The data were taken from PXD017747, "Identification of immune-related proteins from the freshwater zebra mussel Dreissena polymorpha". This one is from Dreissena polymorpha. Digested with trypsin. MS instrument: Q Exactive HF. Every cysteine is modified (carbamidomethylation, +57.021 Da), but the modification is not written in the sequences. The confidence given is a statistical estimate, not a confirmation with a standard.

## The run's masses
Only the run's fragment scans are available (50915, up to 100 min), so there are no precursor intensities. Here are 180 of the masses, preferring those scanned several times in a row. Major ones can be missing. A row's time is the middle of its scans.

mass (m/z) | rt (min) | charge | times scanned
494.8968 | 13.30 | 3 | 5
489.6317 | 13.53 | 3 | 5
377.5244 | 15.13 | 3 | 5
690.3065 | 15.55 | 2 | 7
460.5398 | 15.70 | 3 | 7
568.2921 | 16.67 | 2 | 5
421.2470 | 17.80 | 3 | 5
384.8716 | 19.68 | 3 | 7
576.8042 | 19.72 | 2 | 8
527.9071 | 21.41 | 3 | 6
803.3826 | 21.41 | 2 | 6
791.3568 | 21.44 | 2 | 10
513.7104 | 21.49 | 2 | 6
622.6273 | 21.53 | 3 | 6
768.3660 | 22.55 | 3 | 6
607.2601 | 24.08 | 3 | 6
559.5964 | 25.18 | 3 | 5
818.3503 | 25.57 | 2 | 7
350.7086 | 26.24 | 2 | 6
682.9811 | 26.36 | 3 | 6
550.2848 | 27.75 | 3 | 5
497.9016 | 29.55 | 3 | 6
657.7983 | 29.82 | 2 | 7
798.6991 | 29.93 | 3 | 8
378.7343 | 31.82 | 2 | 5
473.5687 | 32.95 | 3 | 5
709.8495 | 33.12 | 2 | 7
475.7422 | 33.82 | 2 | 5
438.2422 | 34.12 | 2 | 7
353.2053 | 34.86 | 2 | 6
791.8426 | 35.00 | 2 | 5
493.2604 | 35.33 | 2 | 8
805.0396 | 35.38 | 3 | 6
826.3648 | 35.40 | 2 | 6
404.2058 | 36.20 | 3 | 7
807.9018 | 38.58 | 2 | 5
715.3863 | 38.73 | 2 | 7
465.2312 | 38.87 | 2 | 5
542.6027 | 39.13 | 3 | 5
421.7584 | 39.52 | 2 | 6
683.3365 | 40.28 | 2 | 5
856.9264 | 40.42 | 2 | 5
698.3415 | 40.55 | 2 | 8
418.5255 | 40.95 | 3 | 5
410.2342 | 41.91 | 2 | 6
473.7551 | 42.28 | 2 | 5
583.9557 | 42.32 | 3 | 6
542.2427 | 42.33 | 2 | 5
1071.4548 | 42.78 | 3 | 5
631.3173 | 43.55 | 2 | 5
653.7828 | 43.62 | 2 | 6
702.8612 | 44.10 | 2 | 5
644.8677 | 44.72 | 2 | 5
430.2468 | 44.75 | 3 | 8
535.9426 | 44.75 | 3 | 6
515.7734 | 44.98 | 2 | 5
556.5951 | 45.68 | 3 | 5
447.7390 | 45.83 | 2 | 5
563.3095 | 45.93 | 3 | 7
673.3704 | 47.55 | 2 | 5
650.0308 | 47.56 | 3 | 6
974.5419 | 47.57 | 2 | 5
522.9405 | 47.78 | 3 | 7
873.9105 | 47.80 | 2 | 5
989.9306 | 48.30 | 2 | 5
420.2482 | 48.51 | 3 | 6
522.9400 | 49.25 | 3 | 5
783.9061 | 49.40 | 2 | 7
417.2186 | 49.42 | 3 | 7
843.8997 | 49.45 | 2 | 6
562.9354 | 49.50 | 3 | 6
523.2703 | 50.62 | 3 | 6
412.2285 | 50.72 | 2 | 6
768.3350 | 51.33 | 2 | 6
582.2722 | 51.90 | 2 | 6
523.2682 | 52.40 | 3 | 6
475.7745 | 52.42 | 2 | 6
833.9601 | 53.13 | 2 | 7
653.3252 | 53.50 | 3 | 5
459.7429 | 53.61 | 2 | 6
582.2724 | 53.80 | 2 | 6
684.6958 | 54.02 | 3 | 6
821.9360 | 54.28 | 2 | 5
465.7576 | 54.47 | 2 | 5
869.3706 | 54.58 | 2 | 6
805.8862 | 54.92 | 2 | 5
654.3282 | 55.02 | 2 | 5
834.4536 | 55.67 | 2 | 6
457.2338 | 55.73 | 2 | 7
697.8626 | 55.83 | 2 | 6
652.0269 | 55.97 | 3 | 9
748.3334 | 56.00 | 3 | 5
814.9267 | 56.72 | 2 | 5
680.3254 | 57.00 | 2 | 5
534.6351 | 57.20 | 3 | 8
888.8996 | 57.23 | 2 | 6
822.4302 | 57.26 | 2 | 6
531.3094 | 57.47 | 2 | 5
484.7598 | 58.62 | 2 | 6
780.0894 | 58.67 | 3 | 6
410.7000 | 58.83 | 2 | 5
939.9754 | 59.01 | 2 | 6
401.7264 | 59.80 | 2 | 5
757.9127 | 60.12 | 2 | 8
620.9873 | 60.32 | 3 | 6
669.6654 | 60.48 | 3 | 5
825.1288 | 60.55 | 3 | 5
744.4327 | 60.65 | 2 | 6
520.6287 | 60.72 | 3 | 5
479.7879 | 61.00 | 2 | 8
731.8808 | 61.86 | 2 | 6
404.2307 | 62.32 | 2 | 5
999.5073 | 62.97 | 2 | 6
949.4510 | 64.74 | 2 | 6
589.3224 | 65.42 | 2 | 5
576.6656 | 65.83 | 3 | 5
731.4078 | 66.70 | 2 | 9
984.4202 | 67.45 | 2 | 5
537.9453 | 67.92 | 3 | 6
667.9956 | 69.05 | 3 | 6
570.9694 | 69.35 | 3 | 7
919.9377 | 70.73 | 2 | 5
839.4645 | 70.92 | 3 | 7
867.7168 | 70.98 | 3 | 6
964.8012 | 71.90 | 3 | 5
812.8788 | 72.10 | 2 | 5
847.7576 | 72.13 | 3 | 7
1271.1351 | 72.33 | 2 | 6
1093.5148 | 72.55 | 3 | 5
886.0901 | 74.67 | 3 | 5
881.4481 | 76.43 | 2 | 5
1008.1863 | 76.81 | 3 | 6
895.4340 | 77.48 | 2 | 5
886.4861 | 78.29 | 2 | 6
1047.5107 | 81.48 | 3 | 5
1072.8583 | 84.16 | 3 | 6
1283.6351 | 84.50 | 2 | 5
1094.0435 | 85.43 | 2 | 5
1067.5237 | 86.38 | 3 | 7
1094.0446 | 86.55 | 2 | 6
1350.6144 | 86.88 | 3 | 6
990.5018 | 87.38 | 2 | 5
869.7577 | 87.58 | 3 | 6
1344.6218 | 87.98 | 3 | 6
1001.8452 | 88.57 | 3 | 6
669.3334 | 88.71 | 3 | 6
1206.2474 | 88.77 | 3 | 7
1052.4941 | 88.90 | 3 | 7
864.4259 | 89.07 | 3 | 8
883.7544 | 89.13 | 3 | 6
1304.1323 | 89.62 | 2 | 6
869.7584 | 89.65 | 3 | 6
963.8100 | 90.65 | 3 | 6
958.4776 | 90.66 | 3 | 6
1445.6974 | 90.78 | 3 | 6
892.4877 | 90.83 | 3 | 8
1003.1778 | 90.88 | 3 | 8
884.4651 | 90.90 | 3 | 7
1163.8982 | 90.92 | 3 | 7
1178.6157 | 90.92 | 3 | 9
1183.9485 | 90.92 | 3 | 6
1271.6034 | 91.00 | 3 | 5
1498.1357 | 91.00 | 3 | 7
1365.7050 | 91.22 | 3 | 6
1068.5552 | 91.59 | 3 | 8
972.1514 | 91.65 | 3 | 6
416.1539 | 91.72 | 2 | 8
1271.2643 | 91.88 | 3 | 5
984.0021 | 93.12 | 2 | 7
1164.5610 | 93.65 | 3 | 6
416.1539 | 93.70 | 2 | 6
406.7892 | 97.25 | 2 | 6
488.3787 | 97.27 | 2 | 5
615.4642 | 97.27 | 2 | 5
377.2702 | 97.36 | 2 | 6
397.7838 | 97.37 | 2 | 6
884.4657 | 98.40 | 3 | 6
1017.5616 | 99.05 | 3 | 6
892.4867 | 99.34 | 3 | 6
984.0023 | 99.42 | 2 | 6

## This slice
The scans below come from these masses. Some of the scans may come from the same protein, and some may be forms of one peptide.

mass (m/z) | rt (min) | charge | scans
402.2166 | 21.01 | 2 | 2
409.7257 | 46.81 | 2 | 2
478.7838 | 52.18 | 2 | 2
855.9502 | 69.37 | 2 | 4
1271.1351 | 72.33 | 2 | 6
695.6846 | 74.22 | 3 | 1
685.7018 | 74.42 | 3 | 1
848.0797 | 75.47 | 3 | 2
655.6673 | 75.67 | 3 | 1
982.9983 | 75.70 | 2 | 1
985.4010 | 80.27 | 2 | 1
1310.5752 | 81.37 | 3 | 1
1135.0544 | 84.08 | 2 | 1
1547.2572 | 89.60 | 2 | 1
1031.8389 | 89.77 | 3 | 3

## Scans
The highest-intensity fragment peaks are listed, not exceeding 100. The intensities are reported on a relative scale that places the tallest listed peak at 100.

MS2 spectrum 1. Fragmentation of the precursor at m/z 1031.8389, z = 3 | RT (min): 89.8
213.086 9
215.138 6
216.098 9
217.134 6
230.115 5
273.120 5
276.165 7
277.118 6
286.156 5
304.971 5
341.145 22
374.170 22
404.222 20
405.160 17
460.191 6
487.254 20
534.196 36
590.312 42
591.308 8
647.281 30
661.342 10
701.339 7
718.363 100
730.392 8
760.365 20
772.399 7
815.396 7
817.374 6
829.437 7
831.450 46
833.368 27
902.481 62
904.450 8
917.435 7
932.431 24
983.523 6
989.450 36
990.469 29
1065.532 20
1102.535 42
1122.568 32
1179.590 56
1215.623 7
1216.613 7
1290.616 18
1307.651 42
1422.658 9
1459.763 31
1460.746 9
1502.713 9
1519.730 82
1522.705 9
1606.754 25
Candidate: CPFEIWVGILGNTSPDQGGYALGAWQTR
How sure: almost certain, 99%
Not ruled out: none found
Source protein: Thaumatin-like protein (DPMN_098697, A0A9D4LCL7)
Fragment matches: [(213.086, "internal-PD"), (216.098, "internal-NT"), (230.115, "internal-QT"), (273.120, "internal-GNT"), (276.165, "y2"), (277.118, "internal-FE"), (286.156, "internal-WV"), (341.145, "internal-PDQ"), (374.170, "internal-PFE"), (404.222, "y3"), (405.160, "b3"), (487.254, "internal-PFEI"), (534.196, "b4"), (590.312, "y4"), (647.281, "b5"), (661.342, "y5"), (701.339, "y6-NH3"), (718.363, "y6"), (760.365, "y14 2+"), (772.399, "internal-PFEIWV"), (831.450, "y7"), (833.368, "b6"), (902.481, "y8"), (932.431, "b7"), (989.450, "b8"), (1065.532, "y9"), (1102.535, "b9"), (1122.568, "y10"), (1179.590, "y11"), (1215.623, "b10"), (1290.616, "y12-NH3"), (1307.651, "y12"), (1422.658, "y13"), (1502.713, "y14-NH3"), (1519.730, "y14"), (1606.754, "y15")]

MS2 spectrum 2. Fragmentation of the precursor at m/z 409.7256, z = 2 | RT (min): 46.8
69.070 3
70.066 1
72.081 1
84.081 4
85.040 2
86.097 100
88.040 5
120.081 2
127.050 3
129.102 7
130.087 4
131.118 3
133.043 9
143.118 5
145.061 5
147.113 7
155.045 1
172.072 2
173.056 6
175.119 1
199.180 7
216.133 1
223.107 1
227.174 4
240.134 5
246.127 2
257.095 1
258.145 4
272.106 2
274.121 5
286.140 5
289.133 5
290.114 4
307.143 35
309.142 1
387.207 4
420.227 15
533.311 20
Candidate: GDIISWK
How sure: highly likely, 90%
Not ruled out: none found
Source protein: Uncharacterized protein (DPMN_124929, A0A9D4JSM0)
Fragment matches: [(84.081, "immonium K-NH3"), (86.097, "immonium L/I"), (88.040, "immonium D"), (129.102, "y1-H2O"), (130.087, "y1-NH3"), (145.061, "a2"), (147.113, "y1"), (155.045, "b2-H2O"), (173.056, "b2"), (199.180, "internal-II-CO"), (227.174, "internal-II"), (258.145, "a3"), (286.140, "b3"), (420.227, "y3"), (533.311, "y4")]

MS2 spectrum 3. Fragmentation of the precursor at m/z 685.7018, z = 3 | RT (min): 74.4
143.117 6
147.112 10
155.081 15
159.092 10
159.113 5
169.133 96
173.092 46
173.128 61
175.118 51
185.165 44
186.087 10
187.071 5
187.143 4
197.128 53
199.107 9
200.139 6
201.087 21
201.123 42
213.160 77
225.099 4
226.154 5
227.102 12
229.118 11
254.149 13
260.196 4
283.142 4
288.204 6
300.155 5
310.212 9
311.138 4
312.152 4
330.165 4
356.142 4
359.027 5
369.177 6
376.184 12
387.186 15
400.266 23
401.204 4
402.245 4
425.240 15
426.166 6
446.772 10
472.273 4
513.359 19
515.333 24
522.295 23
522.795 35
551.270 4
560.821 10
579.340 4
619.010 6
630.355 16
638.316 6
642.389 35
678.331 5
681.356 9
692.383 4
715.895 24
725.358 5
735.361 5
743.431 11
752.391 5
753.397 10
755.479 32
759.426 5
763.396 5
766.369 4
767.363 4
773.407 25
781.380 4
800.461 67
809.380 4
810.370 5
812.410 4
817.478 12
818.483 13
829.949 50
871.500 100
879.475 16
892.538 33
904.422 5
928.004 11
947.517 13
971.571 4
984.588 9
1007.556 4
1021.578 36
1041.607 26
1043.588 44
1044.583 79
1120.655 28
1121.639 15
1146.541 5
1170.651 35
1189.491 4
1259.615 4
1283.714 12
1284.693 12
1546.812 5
Candidate: AEPVLDFYVEHLELPKR
How sure: almost certain, 99%
Not ruled out: none found
Source protein: Calsyntenin C-terminal domain-containing protein (DPMN_047792, A0A9D4DAD5)
Fragment matches: [(173.092, "a2"), (175.118, "y1"), (201.087, "b2"), (310.212, "internal-PVL"), (376.184, "internal-LDF"), (400.266, "y3"), (425.240, "internal-PVLD"), (426.166, "internal-DFY"), (446.772, "y7 2+"), (513.359, "y4"), (560.821, "y9 2+"), (619.010, "y15 3+"), (642.389, "y5"), (715.895, "y11 2+"), (755.479, "y6"), (773.407, "y12 2+"), (829.949, "y13 2+"), (879.475, "y14 2+"), (892.538, "y7"), (928.004, "y15 2+"), (1021.578, "y8"), (1120.655, "y9"), (1283.714, "y10")]
Looks chimeric with: TVEGIAGLDINIR (2+), giving b2 201.123, y2 288.204, b3 330.165, b4 387.186, y3 402.245, y4 515.333, y5 630.355, y7 800.461, y8 871.500, y9 984.588, y10 1041.607, y11 1170.651

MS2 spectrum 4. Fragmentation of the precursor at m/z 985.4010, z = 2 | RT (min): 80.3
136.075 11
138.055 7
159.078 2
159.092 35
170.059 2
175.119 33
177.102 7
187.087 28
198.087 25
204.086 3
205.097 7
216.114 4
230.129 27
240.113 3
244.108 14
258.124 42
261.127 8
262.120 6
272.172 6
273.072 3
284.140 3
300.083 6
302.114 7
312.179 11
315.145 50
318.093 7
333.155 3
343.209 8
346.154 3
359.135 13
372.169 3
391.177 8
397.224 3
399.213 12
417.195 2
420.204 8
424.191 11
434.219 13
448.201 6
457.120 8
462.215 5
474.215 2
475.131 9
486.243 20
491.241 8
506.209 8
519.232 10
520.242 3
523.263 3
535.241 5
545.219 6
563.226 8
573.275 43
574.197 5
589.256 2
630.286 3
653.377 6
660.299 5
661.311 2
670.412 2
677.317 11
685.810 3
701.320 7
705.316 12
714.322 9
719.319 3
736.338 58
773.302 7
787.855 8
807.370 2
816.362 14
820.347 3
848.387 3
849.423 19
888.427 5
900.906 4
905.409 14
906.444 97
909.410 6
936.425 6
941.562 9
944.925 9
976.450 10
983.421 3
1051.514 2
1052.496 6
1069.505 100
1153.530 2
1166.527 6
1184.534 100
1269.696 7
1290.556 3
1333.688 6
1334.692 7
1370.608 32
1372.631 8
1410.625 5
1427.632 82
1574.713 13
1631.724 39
Candidate: none found

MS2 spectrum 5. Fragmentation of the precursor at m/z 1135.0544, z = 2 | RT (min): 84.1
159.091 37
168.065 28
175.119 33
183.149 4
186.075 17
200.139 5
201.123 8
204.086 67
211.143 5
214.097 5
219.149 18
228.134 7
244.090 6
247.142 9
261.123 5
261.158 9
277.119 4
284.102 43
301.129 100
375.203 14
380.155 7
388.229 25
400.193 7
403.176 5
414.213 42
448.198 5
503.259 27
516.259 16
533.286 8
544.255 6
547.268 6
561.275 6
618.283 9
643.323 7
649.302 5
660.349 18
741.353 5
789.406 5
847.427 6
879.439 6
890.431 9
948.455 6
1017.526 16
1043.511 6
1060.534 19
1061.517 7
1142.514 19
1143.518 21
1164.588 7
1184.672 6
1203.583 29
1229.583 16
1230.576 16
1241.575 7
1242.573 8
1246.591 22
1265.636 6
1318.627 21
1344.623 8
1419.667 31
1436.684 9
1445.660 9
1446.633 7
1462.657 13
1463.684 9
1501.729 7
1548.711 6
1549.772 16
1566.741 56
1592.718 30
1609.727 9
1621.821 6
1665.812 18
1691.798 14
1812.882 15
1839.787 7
Candidate: no confident match

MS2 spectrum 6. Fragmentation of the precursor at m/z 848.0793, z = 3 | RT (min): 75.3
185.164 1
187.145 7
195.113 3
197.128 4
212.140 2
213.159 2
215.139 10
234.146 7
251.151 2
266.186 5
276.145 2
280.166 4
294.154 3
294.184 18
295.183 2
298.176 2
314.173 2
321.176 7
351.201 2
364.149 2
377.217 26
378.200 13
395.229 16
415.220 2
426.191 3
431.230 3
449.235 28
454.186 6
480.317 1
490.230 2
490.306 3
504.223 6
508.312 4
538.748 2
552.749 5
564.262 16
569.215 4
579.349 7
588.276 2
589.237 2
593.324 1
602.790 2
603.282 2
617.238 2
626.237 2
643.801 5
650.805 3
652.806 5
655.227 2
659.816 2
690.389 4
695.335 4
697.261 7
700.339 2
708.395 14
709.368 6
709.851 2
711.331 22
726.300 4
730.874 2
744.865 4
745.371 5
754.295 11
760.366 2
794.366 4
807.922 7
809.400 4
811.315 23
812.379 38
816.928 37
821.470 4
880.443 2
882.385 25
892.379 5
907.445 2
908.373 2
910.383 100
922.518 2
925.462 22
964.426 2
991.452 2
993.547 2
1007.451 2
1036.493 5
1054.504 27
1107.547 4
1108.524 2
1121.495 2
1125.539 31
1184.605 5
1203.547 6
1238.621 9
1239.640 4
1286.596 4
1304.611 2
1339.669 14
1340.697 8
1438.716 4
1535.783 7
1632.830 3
Candidate: GVHCN[Deamidated]GAGGVPPVTLAEITFDAGSSK
How sure: almost certain, 99%
Not ruled out: none found
Source protein: Thaumatin-like protein (DPMN_098697, A0A9D4LCL7)
Fragment matches: [(187.145, "internal-TL-CO"), (195.113, "internal-PP"), (197.128, "internal-VP"), (215.139, "internal-TL"), (234.146, "y2"), (276.145, "b3-H2O"), (280.166, "internal-PVT-H2O"), (294.154, "b3"), (294.184, "internal-VPP"), (298.176, "internal-PVT"), (314.173, "internal-LAE"), (321.176, "y3"), (351.201, "internal-GVPP"), (364.149, "internal-TFD"), (378.200, "y4"), (395.229, "internal-PPVT"), (415.220, "internal-TLAE"), (426.191, "a4"), (431.230, "y5-H2O"), (449.235, "y5"), (454.186, "b4"), (504.223, "b11 2+"), (508.312, "internal-PPVTL"), (552.749, "b12 2+"), (564.262, "y6"), (569.215, "b5"), (579.349, "internal-PPVTLA"), (626.237, "b6"), (643.801, "b14-H2O 2+"), (652.806, "b14 2+"), (697.261, "b7"), (700.339, "b15-H2O 2+"), (711.331, "y7"), (726.300, "a8"), (744.865, "b16 2+"), (745.371, "b16 2+ isotope"), (754.295, "b8"), (794.366, "y8-H2O"), (807.922, "y16-H2O 2+"), (809.400, "b17 2+"), (811.315, "b9"), (812.379, "y8"), (816.928, "y16 2+"), (882.385, "a10"), (892.379, "b10-H2O"), (907.445, "y9-H2O"), (910.383, "b10"), (925.462, "y9"), (1007.451, "b11"), (1036.493, "y10-H2O"), (1054.504, "y10"), (1107.547, "y11-H2O"), (1108.524, "y11-NH3"), (1125.539, "y11"), (1203.547, "b13"), (1238.621, "y12"), (1286.596, "b14-H2O"), (1304.611, "b14"), (1339.669, "y13"), (1535.783, "y15"), (1632.830, "y16")]

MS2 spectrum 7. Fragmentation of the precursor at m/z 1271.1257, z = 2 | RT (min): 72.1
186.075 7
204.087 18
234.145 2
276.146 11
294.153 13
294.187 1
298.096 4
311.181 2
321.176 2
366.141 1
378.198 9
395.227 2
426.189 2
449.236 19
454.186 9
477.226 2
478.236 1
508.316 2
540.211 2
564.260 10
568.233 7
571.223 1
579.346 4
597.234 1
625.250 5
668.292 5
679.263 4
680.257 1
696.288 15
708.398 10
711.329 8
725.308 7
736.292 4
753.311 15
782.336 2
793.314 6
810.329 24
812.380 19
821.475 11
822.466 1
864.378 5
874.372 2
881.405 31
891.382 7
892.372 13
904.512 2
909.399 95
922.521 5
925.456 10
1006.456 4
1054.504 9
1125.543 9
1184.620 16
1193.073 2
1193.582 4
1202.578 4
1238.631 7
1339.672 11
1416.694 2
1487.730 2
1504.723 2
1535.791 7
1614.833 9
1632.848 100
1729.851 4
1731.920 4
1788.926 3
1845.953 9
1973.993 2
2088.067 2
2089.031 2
Against scan 6, this peptide measures about 0.98 Da lighter. Shared peaks include that scan's y8, y9, y10, y11, y12, y13, y15 and y16. Shifted by that mass: that scan's b5 to 568.233, b6 to 625.250, b7 to 696.288, b8 to 753.311, b9 to 810.329.
Candidate: GVHCNGAGGVPPVTLAEITFDAGSSK
How sure: almost certain, 99%
Not ruled out: none found
Source protein: Thaumatin-like protein (DPMN_098697, A0A9D4LCL7)
Fragment matches: [(234.145, "y2"), (276.146, "b3-H2O"), (294.153, "b3"), (298.096, "internal-HC"), (321.176, "y3"), (378.198, "y4"), (395.227, "internal-PPVT"), (426.189, "a4"), (449.236, "y5"), (454.186, "b4"), (508.316, "internal-PPVTL"), (564.260, "y6"), (568.233, "b5"), (579.346, "internal-PPVTLA"), (625.250, "b6"), (668.292, "a7"), (679.263, "b7-NH3"), (696.288, "b7"), (711.329, "y7"), (736.292, "b8-NH3"), (753.311, "b8"), (782.336, "a9"), (793.314, "b9-NH3"), (810.329, "b9"), (812.380, "y8"), (881.405, "a10"), (891.382, "b10-H2O"), (892.372, "b10-NH3"), (909.399, "b10"), (925.456, "y9"), (1006.456, "b11"), (1054.504, "y10"), (1125.543, "y11"), (1193.073, "y24 2+"), (1193.582, "y24 2+ isotope"), (1202.578, "b13"), (1238.631, "y12"), (1339.672, "y13"), (1416.694, "b15"), (1487.730, "b16"), (1535.791, "y15"), (1614.833, "y16-H2O"), (1632.848, "y16"), (1729.851, "b18"), (1731.920, "y17"), (1788.926, "y18"), (1845.953, "y19"), (1973.993, "y21"), (2088.067, "y22")]

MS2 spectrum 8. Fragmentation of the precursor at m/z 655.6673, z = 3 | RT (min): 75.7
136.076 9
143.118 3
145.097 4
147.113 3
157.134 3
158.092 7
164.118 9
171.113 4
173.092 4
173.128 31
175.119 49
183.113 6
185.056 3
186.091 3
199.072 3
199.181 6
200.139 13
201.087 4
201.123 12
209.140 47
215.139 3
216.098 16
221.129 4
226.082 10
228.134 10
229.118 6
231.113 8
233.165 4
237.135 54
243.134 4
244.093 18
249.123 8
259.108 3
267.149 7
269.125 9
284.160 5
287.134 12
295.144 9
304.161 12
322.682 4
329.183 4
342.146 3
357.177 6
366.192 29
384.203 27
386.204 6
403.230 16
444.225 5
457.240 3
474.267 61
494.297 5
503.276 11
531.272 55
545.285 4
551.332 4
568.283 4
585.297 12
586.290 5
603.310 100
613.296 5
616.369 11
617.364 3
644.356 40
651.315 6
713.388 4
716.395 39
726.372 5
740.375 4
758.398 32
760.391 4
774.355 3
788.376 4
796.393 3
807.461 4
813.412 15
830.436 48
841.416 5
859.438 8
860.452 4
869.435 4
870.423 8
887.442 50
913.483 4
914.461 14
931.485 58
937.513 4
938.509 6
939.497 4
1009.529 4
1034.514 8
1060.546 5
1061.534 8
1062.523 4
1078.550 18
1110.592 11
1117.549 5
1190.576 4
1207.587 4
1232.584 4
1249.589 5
Candidate: HVFFINEFTNIEAVER
How sure: almost certain, 99%
Not ruled out: none found
Source protein: Uncharacterized protein (DPMN_149689, A0A9D4FD58)
Fragment matches: [(143.118, "internal-AV-CO"), (158.092, "y1-NH3"), (171.113, "internal-AV"), (173.092, "internal-EA-CO"), (175.119, "y1"), (200.139, "internal-IN-CO"), (201.087, "internal-EA"), (201.123, "internal-VE-CO"), (209.140, "a2"), (215.139, "internal-IE-CO"), (216.098, "internal-TN"), (221.129, "internal-FT-CO"), (226.082, "internal-NE-H2O"), (228.134, "internal-IN"), (229.118, "internal-VE"), (231.113, "internal-FT-H2O"), (237.135, "b2"), (243.134, "internal-IE"), (244.093, "internal-NE"), (249.123, "internal-FT"), (267.149, "internal-FF-CO"), (287.134, "y2-NH3"), (295.144, "internal-FF"), (304.161, "y2"), (322.682, "b5 2+"), (329.183, "internal-TNI"), (357.177, "internal-INE"), (366.192, "b3-H2O"), (384.203, "b3"), (386.204, "y3-NH3"), (403.230, "y3"), (444.225, "b7 2+"), (457.240, "y4-NH3"), (474.267, "y4"), (503.276, "a4"), (531.272, "b4"), (568.283, "b9 2+"), (585.297, "y5-H2O"), (603.310, "y5"), (644.356, "b5"), (716.395, "y6"), (758.398, "b6"), (813.412, "y7-NH3"), (830.436, "y7"), (869.435, "b7-H2O"), (870.423, "b7-NH3"), (887.442, "b7"), (913.483, "y8-H2O"), (914.461, "y15 2+"), (931.485, "y8"), (1034.514, "b8"), (1060.546, "y9-H2O"), (1061.534, "y9-NH3"), (1078.550, "y9"), (1117.549, "b9-H2O"), (1190.576, "y10-NH3"), (1207.587, "y10"), (1232.584, "b10-NH3")]

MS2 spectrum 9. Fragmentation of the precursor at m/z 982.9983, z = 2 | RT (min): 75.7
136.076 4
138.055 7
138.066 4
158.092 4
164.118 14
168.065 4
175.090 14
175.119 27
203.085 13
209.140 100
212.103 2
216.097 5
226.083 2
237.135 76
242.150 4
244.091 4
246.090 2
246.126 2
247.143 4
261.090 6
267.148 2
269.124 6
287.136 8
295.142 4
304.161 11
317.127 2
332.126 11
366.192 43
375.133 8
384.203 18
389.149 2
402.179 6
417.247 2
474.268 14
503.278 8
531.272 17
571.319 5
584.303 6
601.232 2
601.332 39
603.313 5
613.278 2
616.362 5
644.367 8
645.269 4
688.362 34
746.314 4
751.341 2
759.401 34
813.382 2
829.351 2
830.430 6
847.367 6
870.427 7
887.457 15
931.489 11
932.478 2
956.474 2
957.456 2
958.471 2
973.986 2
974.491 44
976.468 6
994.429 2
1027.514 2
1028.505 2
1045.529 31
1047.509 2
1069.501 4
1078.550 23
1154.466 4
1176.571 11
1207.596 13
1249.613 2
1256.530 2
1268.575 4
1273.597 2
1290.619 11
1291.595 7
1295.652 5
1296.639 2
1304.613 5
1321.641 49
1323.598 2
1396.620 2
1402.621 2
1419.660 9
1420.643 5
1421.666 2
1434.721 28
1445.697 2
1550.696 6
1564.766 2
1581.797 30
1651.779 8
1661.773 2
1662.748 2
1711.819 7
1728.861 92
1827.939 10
The same neutral mass as scan 8, in a different charge state and at about the same time. Recurring here: scan 8's y1, y2, y4, y5, y7, y8, y9 and y10.
Candidate: HVFFINEFTNIEAVER
How sure: almost certain, 99%
Not ruled out: none found
Source protein: Uncharacterized protein (DPMN_149689, A0A9D4FD58)
Fragment matches: [(158.092, "y1-NH3"), (175.119, "y1"), (209.140, "a2"), (216.097, "internal-TN"), (226.083, "internal-NE-H2O"), (237.135, "b2"), (244.091, "internal-NE"), (247.143, "internal-VF"), (267.148, "internal-FF-CO"), (287.136, "y2-NH3"), (295.142, "internal-FF"), (304.161, "y2"), (366.192, "b3-H2O"), (384.203, "b3"), (474.268, "y4"), (503.278, "a4"), (531.272, "b4"), (603.313, "y5"), (616.362, "a5"), (644.367, "b5"), (830.430, "y7"), (870.427, "b7-NH3"), (887.457, "b7"), (931.489, "y8"), (973.986, "p-H2O 2+"), (974.491, "p-NH3 2+"), (1078.550, "y9"), (1207.596, "y10"), (1249.613, "b10"), (1304.613, "y11-NH3"), (1321.641, "y11"), (1434.721, "y12"), (1564.766, "y13-NH3"), (1581.797, "y13"), (1711.819, "y14-NH3"), (1728.861, "y14"), (1827.939, "y15")]
Looks chimeric with: AMEAGGQTTFCLQMENMASQASPSIER (3+), giving b2 203.085, b3 332.126, y3 417.247, y5 601.332, b7 645.269, y6 688.362, b8 746.314, y7 759.401, b9 847.367, b10 994.429, y10 1045.529, b11 1154.466, y11 1176.571, y12 1290.619, y13 1419.660, y14 1550.696

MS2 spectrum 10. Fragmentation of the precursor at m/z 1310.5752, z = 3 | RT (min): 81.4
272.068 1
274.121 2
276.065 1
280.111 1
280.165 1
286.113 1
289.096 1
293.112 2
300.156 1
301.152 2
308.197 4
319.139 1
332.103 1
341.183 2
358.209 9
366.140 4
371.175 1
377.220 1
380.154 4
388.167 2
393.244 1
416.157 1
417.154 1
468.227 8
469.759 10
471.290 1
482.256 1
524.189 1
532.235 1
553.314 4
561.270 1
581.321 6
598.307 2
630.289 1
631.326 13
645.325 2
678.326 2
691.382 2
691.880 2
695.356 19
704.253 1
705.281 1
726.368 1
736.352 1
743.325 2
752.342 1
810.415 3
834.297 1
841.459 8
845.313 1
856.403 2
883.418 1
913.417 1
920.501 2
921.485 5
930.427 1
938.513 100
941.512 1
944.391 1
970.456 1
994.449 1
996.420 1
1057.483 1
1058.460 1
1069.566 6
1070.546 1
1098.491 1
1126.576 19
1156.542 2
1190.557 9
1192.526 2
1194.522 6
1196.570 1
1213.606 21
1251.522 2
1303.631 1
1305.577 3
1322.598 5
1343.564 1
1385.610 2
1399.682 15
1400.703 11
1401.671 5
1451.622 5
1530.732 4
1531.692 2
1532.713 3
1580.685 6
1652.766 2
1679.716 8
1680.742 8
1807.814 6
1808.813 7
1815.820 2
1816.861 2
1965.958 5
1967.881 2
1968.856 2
Candidate: FTCDTGYVLHGAEEVQCFGNNMWSGMPPICINPK
How sure: almost certain, 99%
Not ruled out: none found
Source protein: Uncharacterized protein (DPMN_149689, A0A9D4FD58)
Fragment matches: [(274.121, "internal-WS"), (276.065, "internal-CD"), (286.113, "internal-GNN"), (289.096, "internal-QC"), (308.197, "internal-PPI"), (319.139, "internal-FGN"), (341.183, "y3-NH3"), (358.209, "y3"), (371.175, "internal-PIC"), (388.167, "internal-VQC"), (417.154, "internal-GNNM"), (468.227, "internal-PPIC"), (469.759, "y8 2+"), (471.290, "y4"), (524.189, "b4"), (598.307, "y11-H2O 2+"), (631.326, "y5"), (695.356, "internal-PPICIN"), (841.459, "y7"), (845.313, "b7"), (921.485, "y8-NH3"), (938.513, "y8"), (944.391, "b8"), (1057.483, "b9"), (1069.566, "y9"), (1126.576, "y10"), (1194.522, "b10"), (1196.570, "y11-NH3"), (1213.606, "y11"), (1251.522, "b11"), (1322.598, "b12"), (1399.682, "y12"), (1451.622, "b13"), (1530.732, "y13"), (1580.685, "b14"), (1679.716, "b15"), (1807.814, "b16"), (1808.813, "b16 isotope"), (1815.820, "y16")]

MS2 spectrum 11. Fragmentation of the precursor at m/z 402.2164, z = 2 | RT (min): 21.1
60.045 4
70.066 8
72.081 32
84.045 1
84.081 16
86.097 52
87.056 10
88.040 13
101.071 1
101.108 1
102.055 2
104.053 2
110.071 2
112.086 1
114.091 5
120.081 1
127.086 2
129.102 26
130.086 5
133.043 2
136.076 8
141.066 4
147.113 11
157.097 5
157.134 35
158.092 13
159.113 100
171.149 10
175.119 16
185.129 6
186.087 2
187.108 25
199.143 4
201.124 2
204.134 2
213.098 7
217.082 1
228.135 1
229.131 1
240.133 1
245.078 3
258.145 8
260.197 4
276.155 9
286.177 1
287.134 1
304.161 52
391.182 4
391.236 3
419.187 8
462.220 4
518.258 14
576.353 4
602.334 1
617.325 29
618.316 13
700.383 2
Candidate: SVAEIER
How sure: more likely than not, 70%
Not ruled out: none found
Source protein: Uncharacterized protein (DPMN_149689, A0A9D4FD58), if the peptide is right
Fragment matches: [(60.045, "a1"), (72.081, "immonium V"), (84.045, "immonium E-H2O"), (86.097, "immonium L/I"), (102.055, "immonium E"), (112.086, "immonium R-NH3"), (158.092, "y1-NH3"), (159.113, "a2"), (175.119, "y1"), (187.108, "b2"), (240.133, "b3-H2O"), (258.145, "b3"), (287.134, "y2-NH3"), (304.161, "y2"), (617.325, "y5")]

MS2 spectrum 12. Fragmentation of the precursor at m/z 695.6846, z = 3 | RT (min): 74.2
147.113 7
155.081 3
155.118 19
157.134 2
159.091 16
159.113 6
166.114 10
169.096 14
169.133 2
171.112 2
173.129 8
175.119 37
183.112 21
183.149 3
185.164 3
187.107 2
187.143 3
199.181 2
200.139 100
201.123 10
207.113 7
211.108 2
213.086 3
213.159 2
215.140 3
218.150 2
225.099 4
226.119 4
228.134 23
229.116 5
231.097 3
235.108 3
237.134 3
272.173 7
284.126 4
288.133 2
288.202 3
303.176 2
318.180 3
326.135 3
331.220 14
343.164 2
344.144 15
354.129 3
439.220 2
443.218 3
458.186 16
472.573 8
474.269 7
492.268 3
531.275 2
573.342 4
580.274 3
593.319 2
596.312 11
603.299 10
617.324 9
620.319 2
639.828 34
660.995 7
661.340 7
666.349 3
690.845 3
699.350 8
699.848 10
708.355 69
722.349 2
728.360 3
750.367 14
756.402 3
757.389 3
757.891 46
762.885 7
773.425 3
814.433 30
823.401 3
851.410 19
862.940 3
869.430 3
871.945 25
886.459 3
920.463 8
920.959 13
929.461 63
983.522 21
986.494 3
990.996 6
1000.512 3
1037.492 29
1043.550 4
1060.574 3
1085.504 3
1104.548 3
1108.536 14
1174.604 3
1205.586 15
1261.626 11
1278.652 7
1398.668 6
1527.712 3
Candidate: NIDDIVHSMTSVAEIERR
How sure: almost certain, 99%
Not ruled out: none found
Source protein: Uncharacterized protein (DPMN_149689, A0A9D4FD58)
Fragment matches: [(166.114, "y2 2+"), (171.112, "internal-VA"), (175.119, "y1"), (185.164, "internal-IV-CO"), (200.139, "a2"), (201.123, "internal-ID-CO"), (211.108, "b2-NH3"), (213.159, "internal-IV"), (225.099, "internal-HS"), (228.134, "b2"), (229.116, "internal-ID"), (237.134, "internal-VH"), (326.135, "b3-NH3"), (331.220, "y2"), (343.164, "b3"), (344.144, "internal-IDD"), (458.186, "b4"), (573.342, "y4"), (596.312, "y10 2+"), (639.828, "y11 2+"), (699.350, "y12-H2O 2+"), (699.848, "y12-NH3 2+"), (708.355, "y12 2+"), (756.402, "y6-NH3"), (757.891, "y13 2+"), (773.425, "y6"), (814.433, "y14 2+"), (862.940, "y15-H2O 2+"), (871.945, "y15 2+"), (920.463, "y16-H2O 2+"), (920.959, "y16-H2O 2+ isotope"), (929.461, "y16 2+"), (1043.550, "y9-NH3"), (1060.574, "y9"), (1261.626, "y11-NH3"), (1278.652, "y11"), (1398.668, "y12-NH3")]
Looks chimeric with: SVPAWTFNWQR (2+), giving b2 187.107, y2 303.176, y4 603.299, y5 750.367, y6 851.410, y7 1037.492, y8 1108.536, y9 1205.586

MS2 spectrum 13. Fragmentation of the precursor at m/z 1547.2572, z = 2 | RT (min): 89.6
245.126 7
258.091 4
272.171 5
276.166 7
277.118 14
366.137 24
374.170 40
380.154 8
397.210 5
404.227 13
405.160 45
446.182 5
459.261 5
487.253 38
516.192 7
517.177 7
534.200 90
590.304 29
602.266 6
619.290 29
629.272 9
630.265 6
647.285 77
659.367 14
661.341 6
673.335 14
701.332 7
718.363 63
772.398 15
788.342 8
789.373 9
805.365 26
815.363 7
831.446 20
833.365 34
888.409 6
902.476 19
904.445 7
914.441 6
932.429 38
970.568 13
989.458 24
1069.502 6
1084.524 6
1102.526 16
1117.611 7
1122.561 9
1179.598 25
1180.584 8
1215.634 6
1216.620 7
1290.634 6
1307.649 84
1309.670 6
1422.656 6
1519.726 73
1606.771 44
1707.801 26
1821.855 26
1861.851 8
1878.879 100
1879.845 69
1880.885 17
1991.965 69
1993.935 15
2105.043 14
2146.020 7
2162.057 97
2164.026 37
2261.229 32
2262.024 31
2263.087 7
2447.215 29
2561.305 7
The same neutral mass as scan 1, in a different charge state and at about the same time. Recurring here: that scan's y7, y8, y10, y11, y12, y13, y14 and y15.
Candidate: CPFEIWVGILGNTSPDQGGYALGAWQTR
How sure: highly likely, 90%
Not ruled out: none found
Source protein: Thaumatin-like protein (DPMN_098697, A0A9D4LCL7)
Fragment matches: [(245.126, "internal-PF"), (258.091, "b2"), (276.166, "y2"), (277.118, "internal-FE"), (374.170, "internal-PFE"), (404.227, "y3"), (405.160, "b3"), (487.253, "internal-PFEI"), (516.192, "b4-H2O"), (534.200, "b4"), (590.304, "y4"), (619.290, "a5"), (629.272, "b5-H2O"), (647.285, "b5"), (661.341, "y5"), (673.335, "internal-PFEIW"), (701.332, "y6-NH3"), (718.363, "y6"), (772.398, "internal-PFEIWV"), (805.365, "a6"), (815.363, "b6-H2O"), (831.446, "y7"), (833.365, "b6"), (902.476, "y8"), (932.429, "b7"), (989.458, "b8"), (1084.524, "b9-H2O"), (1102.526, "b9"), (1122.561, "y10"), (1179.598, "y11"), (1215.634, "b10"), (1290.634, "y12-NH3"), (1307.649, "y12"), (1422.656, "y13"), (1519.726, "y14"), (1606.771, "y15"), (1707.801, "y16"), (1821.855, "y17"), (1861.851, "y18-NH3"), (1878.879, "y18"), (1991.965, "y19"), (2105.043, "y20"), (2162.057, "y21"), (2263.087, "b21"), (2447.215, "y23")]

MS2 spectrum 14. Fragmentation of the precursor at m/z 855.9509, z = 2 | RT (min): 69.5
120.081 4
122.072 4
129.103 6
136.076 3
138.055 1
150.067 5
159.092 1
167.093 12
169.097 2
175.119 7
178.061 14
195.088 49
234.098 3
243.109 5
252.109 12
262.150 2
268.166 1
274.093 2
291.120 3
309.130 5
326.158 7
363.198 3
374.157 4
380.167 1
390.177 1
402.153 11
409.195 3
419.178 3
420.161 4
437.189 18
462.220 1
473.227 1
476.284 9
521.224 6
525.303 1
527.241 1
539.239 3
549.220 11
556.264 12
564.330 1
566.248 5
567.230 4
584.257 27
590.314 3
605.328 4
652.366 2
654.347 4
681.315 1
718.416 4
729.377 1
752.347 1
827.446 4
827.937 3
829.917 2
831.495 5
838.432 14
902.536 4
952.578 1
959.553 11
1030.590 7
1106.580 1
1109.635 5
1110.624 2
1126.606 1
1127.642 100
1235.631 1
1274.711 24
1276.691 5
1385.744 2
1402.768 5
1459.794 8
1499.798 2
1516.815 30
Candidate: no confident match

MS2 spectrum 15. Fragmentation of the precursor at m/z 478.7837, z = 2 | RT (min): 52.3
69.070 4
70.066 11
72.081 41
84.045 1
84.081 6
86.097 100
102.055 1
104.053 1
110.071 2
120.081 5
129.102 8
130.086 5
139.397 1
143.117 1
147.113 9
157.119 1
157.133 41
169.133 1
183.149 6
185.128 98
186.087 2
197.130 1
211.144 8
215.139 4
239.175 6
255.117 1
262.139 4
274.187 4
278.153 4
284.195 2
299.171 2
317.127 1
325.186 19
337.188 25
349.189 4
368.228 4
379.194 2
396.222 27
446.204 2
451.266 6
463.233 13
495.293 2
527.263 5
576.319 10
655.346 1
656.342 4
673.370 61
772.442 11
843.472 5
Candidate: IAVPLNAMK
How sure: almost certain, 99%
Not ruled out: none found
Source protein: Uncharacterized protein (DPMN_149689, A0A9D4FD58)
Fragment matches: [(70.066, "immonium P"), (72.081, "immonium V"), (84.081, "immonium K-NH3"), (86.097, "immonium L/I"), (104.053, "immonium M"), (129.102, "y1-H2O"), (130.086, "y1-NH3"), (147.113, "y1"), (157.133, "a2"), (169.133, "internal-VP-CO"), (183.149, "internal-PL-CO"), (185.128, "b2"), (186.087, "internal-NA"), (197.130, "internal-VP"), (211.144, "internal-PL"), (278.153, "y2"), (284.195, "b3"), (299.171, "internal-LNA"), (317.127, "internal-NAM"), (325.186, "internal-PLN"), (337.188, "y6 2+"), (349.189, "y3"), (396.222, "internal-PLNA"), (446.204, "y4-NH3"), (463.233, "y4"), (527.263, "internal-PLNAM"), (576.319, "y5"), (656.342, "y6-NH3"), (673.370, "y6"), (772.442, "y7"), (843.472, "y8")]

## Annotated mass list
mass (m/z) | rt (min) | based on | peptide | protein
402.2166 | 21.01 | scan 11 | SVAEIER (uncertain) | Uncharacterized protein (A0A9D4FD58), if the peptide is right
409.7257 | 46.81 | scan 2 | GDIISWK | Uncharacterized protein (A0A9D4JSM0)
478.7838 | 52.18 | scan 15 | IAVPLNAMK | Uncharacterized protein (A0A9D4FD58)
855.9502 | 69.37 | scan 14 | no label | -
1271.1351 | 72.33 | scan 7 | GVHCNGAGGVPPVTLAEITFDAGSSK | Thaumatin-like protein (A0A9D4LCL7)
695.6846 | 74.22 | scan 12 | NIDDIVHSMTSVAEIERR | Uncharacterized protein (A0A9D4FD58)
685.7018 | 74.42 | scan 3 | AEPVLDFYVEHLELPKR | Calsyntenin C-terminal domain-containing protein (A0A9D4DAD5)
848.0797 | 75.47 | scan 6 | GVHCN[Deamidated]GAGGVPPVTLAEITFDAGSSK | Thaumatin-like protein (A0A9D4LCL7)
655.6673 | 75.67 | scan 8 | HVFFINEFTNIEAVER | Uncharacterized protein (A0A9D4FD58)
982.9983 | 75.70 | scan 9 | HVFFINEFTNIEAVER | Uncharacterized protein (A0A9D4FD58)
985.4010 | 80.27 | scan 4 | no label | -
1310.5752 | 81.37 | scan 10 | FTCDTGYVLHGAEEVQCFGNNMWSGMPPICINPK | Uncharacterized protein (A0A9D4FD58)
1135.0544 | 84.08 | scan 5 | no label | -
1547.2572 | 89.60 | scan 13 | CPFEIWVGILGNTSPDQGGYALGAWQTR | Thaumatin-like protein (A0A9D4LCL7)
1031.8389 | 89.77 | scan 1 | CPFEIWVGILGNTSPDQGGYALGAWQTR | Thaumatin-like protein (A0A9D4LCL7)

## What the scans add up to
- Scans 1, 6, 7 and 13: 2 peptides of Thaumatin-like protein (DPMN_098697, A0A9D4LCL7). These scans cover residues 24-51 and 82-107 of its 241 residues.
- Scans 8, 9, 10, 12 and 15: 4 peptides of Uncharacterized protein (DPMN_149689, A0A9D4FD58). These scans cover residues 50-101, 271-286 and 293-301 of its 532 residues. Scan 11 may belong here too.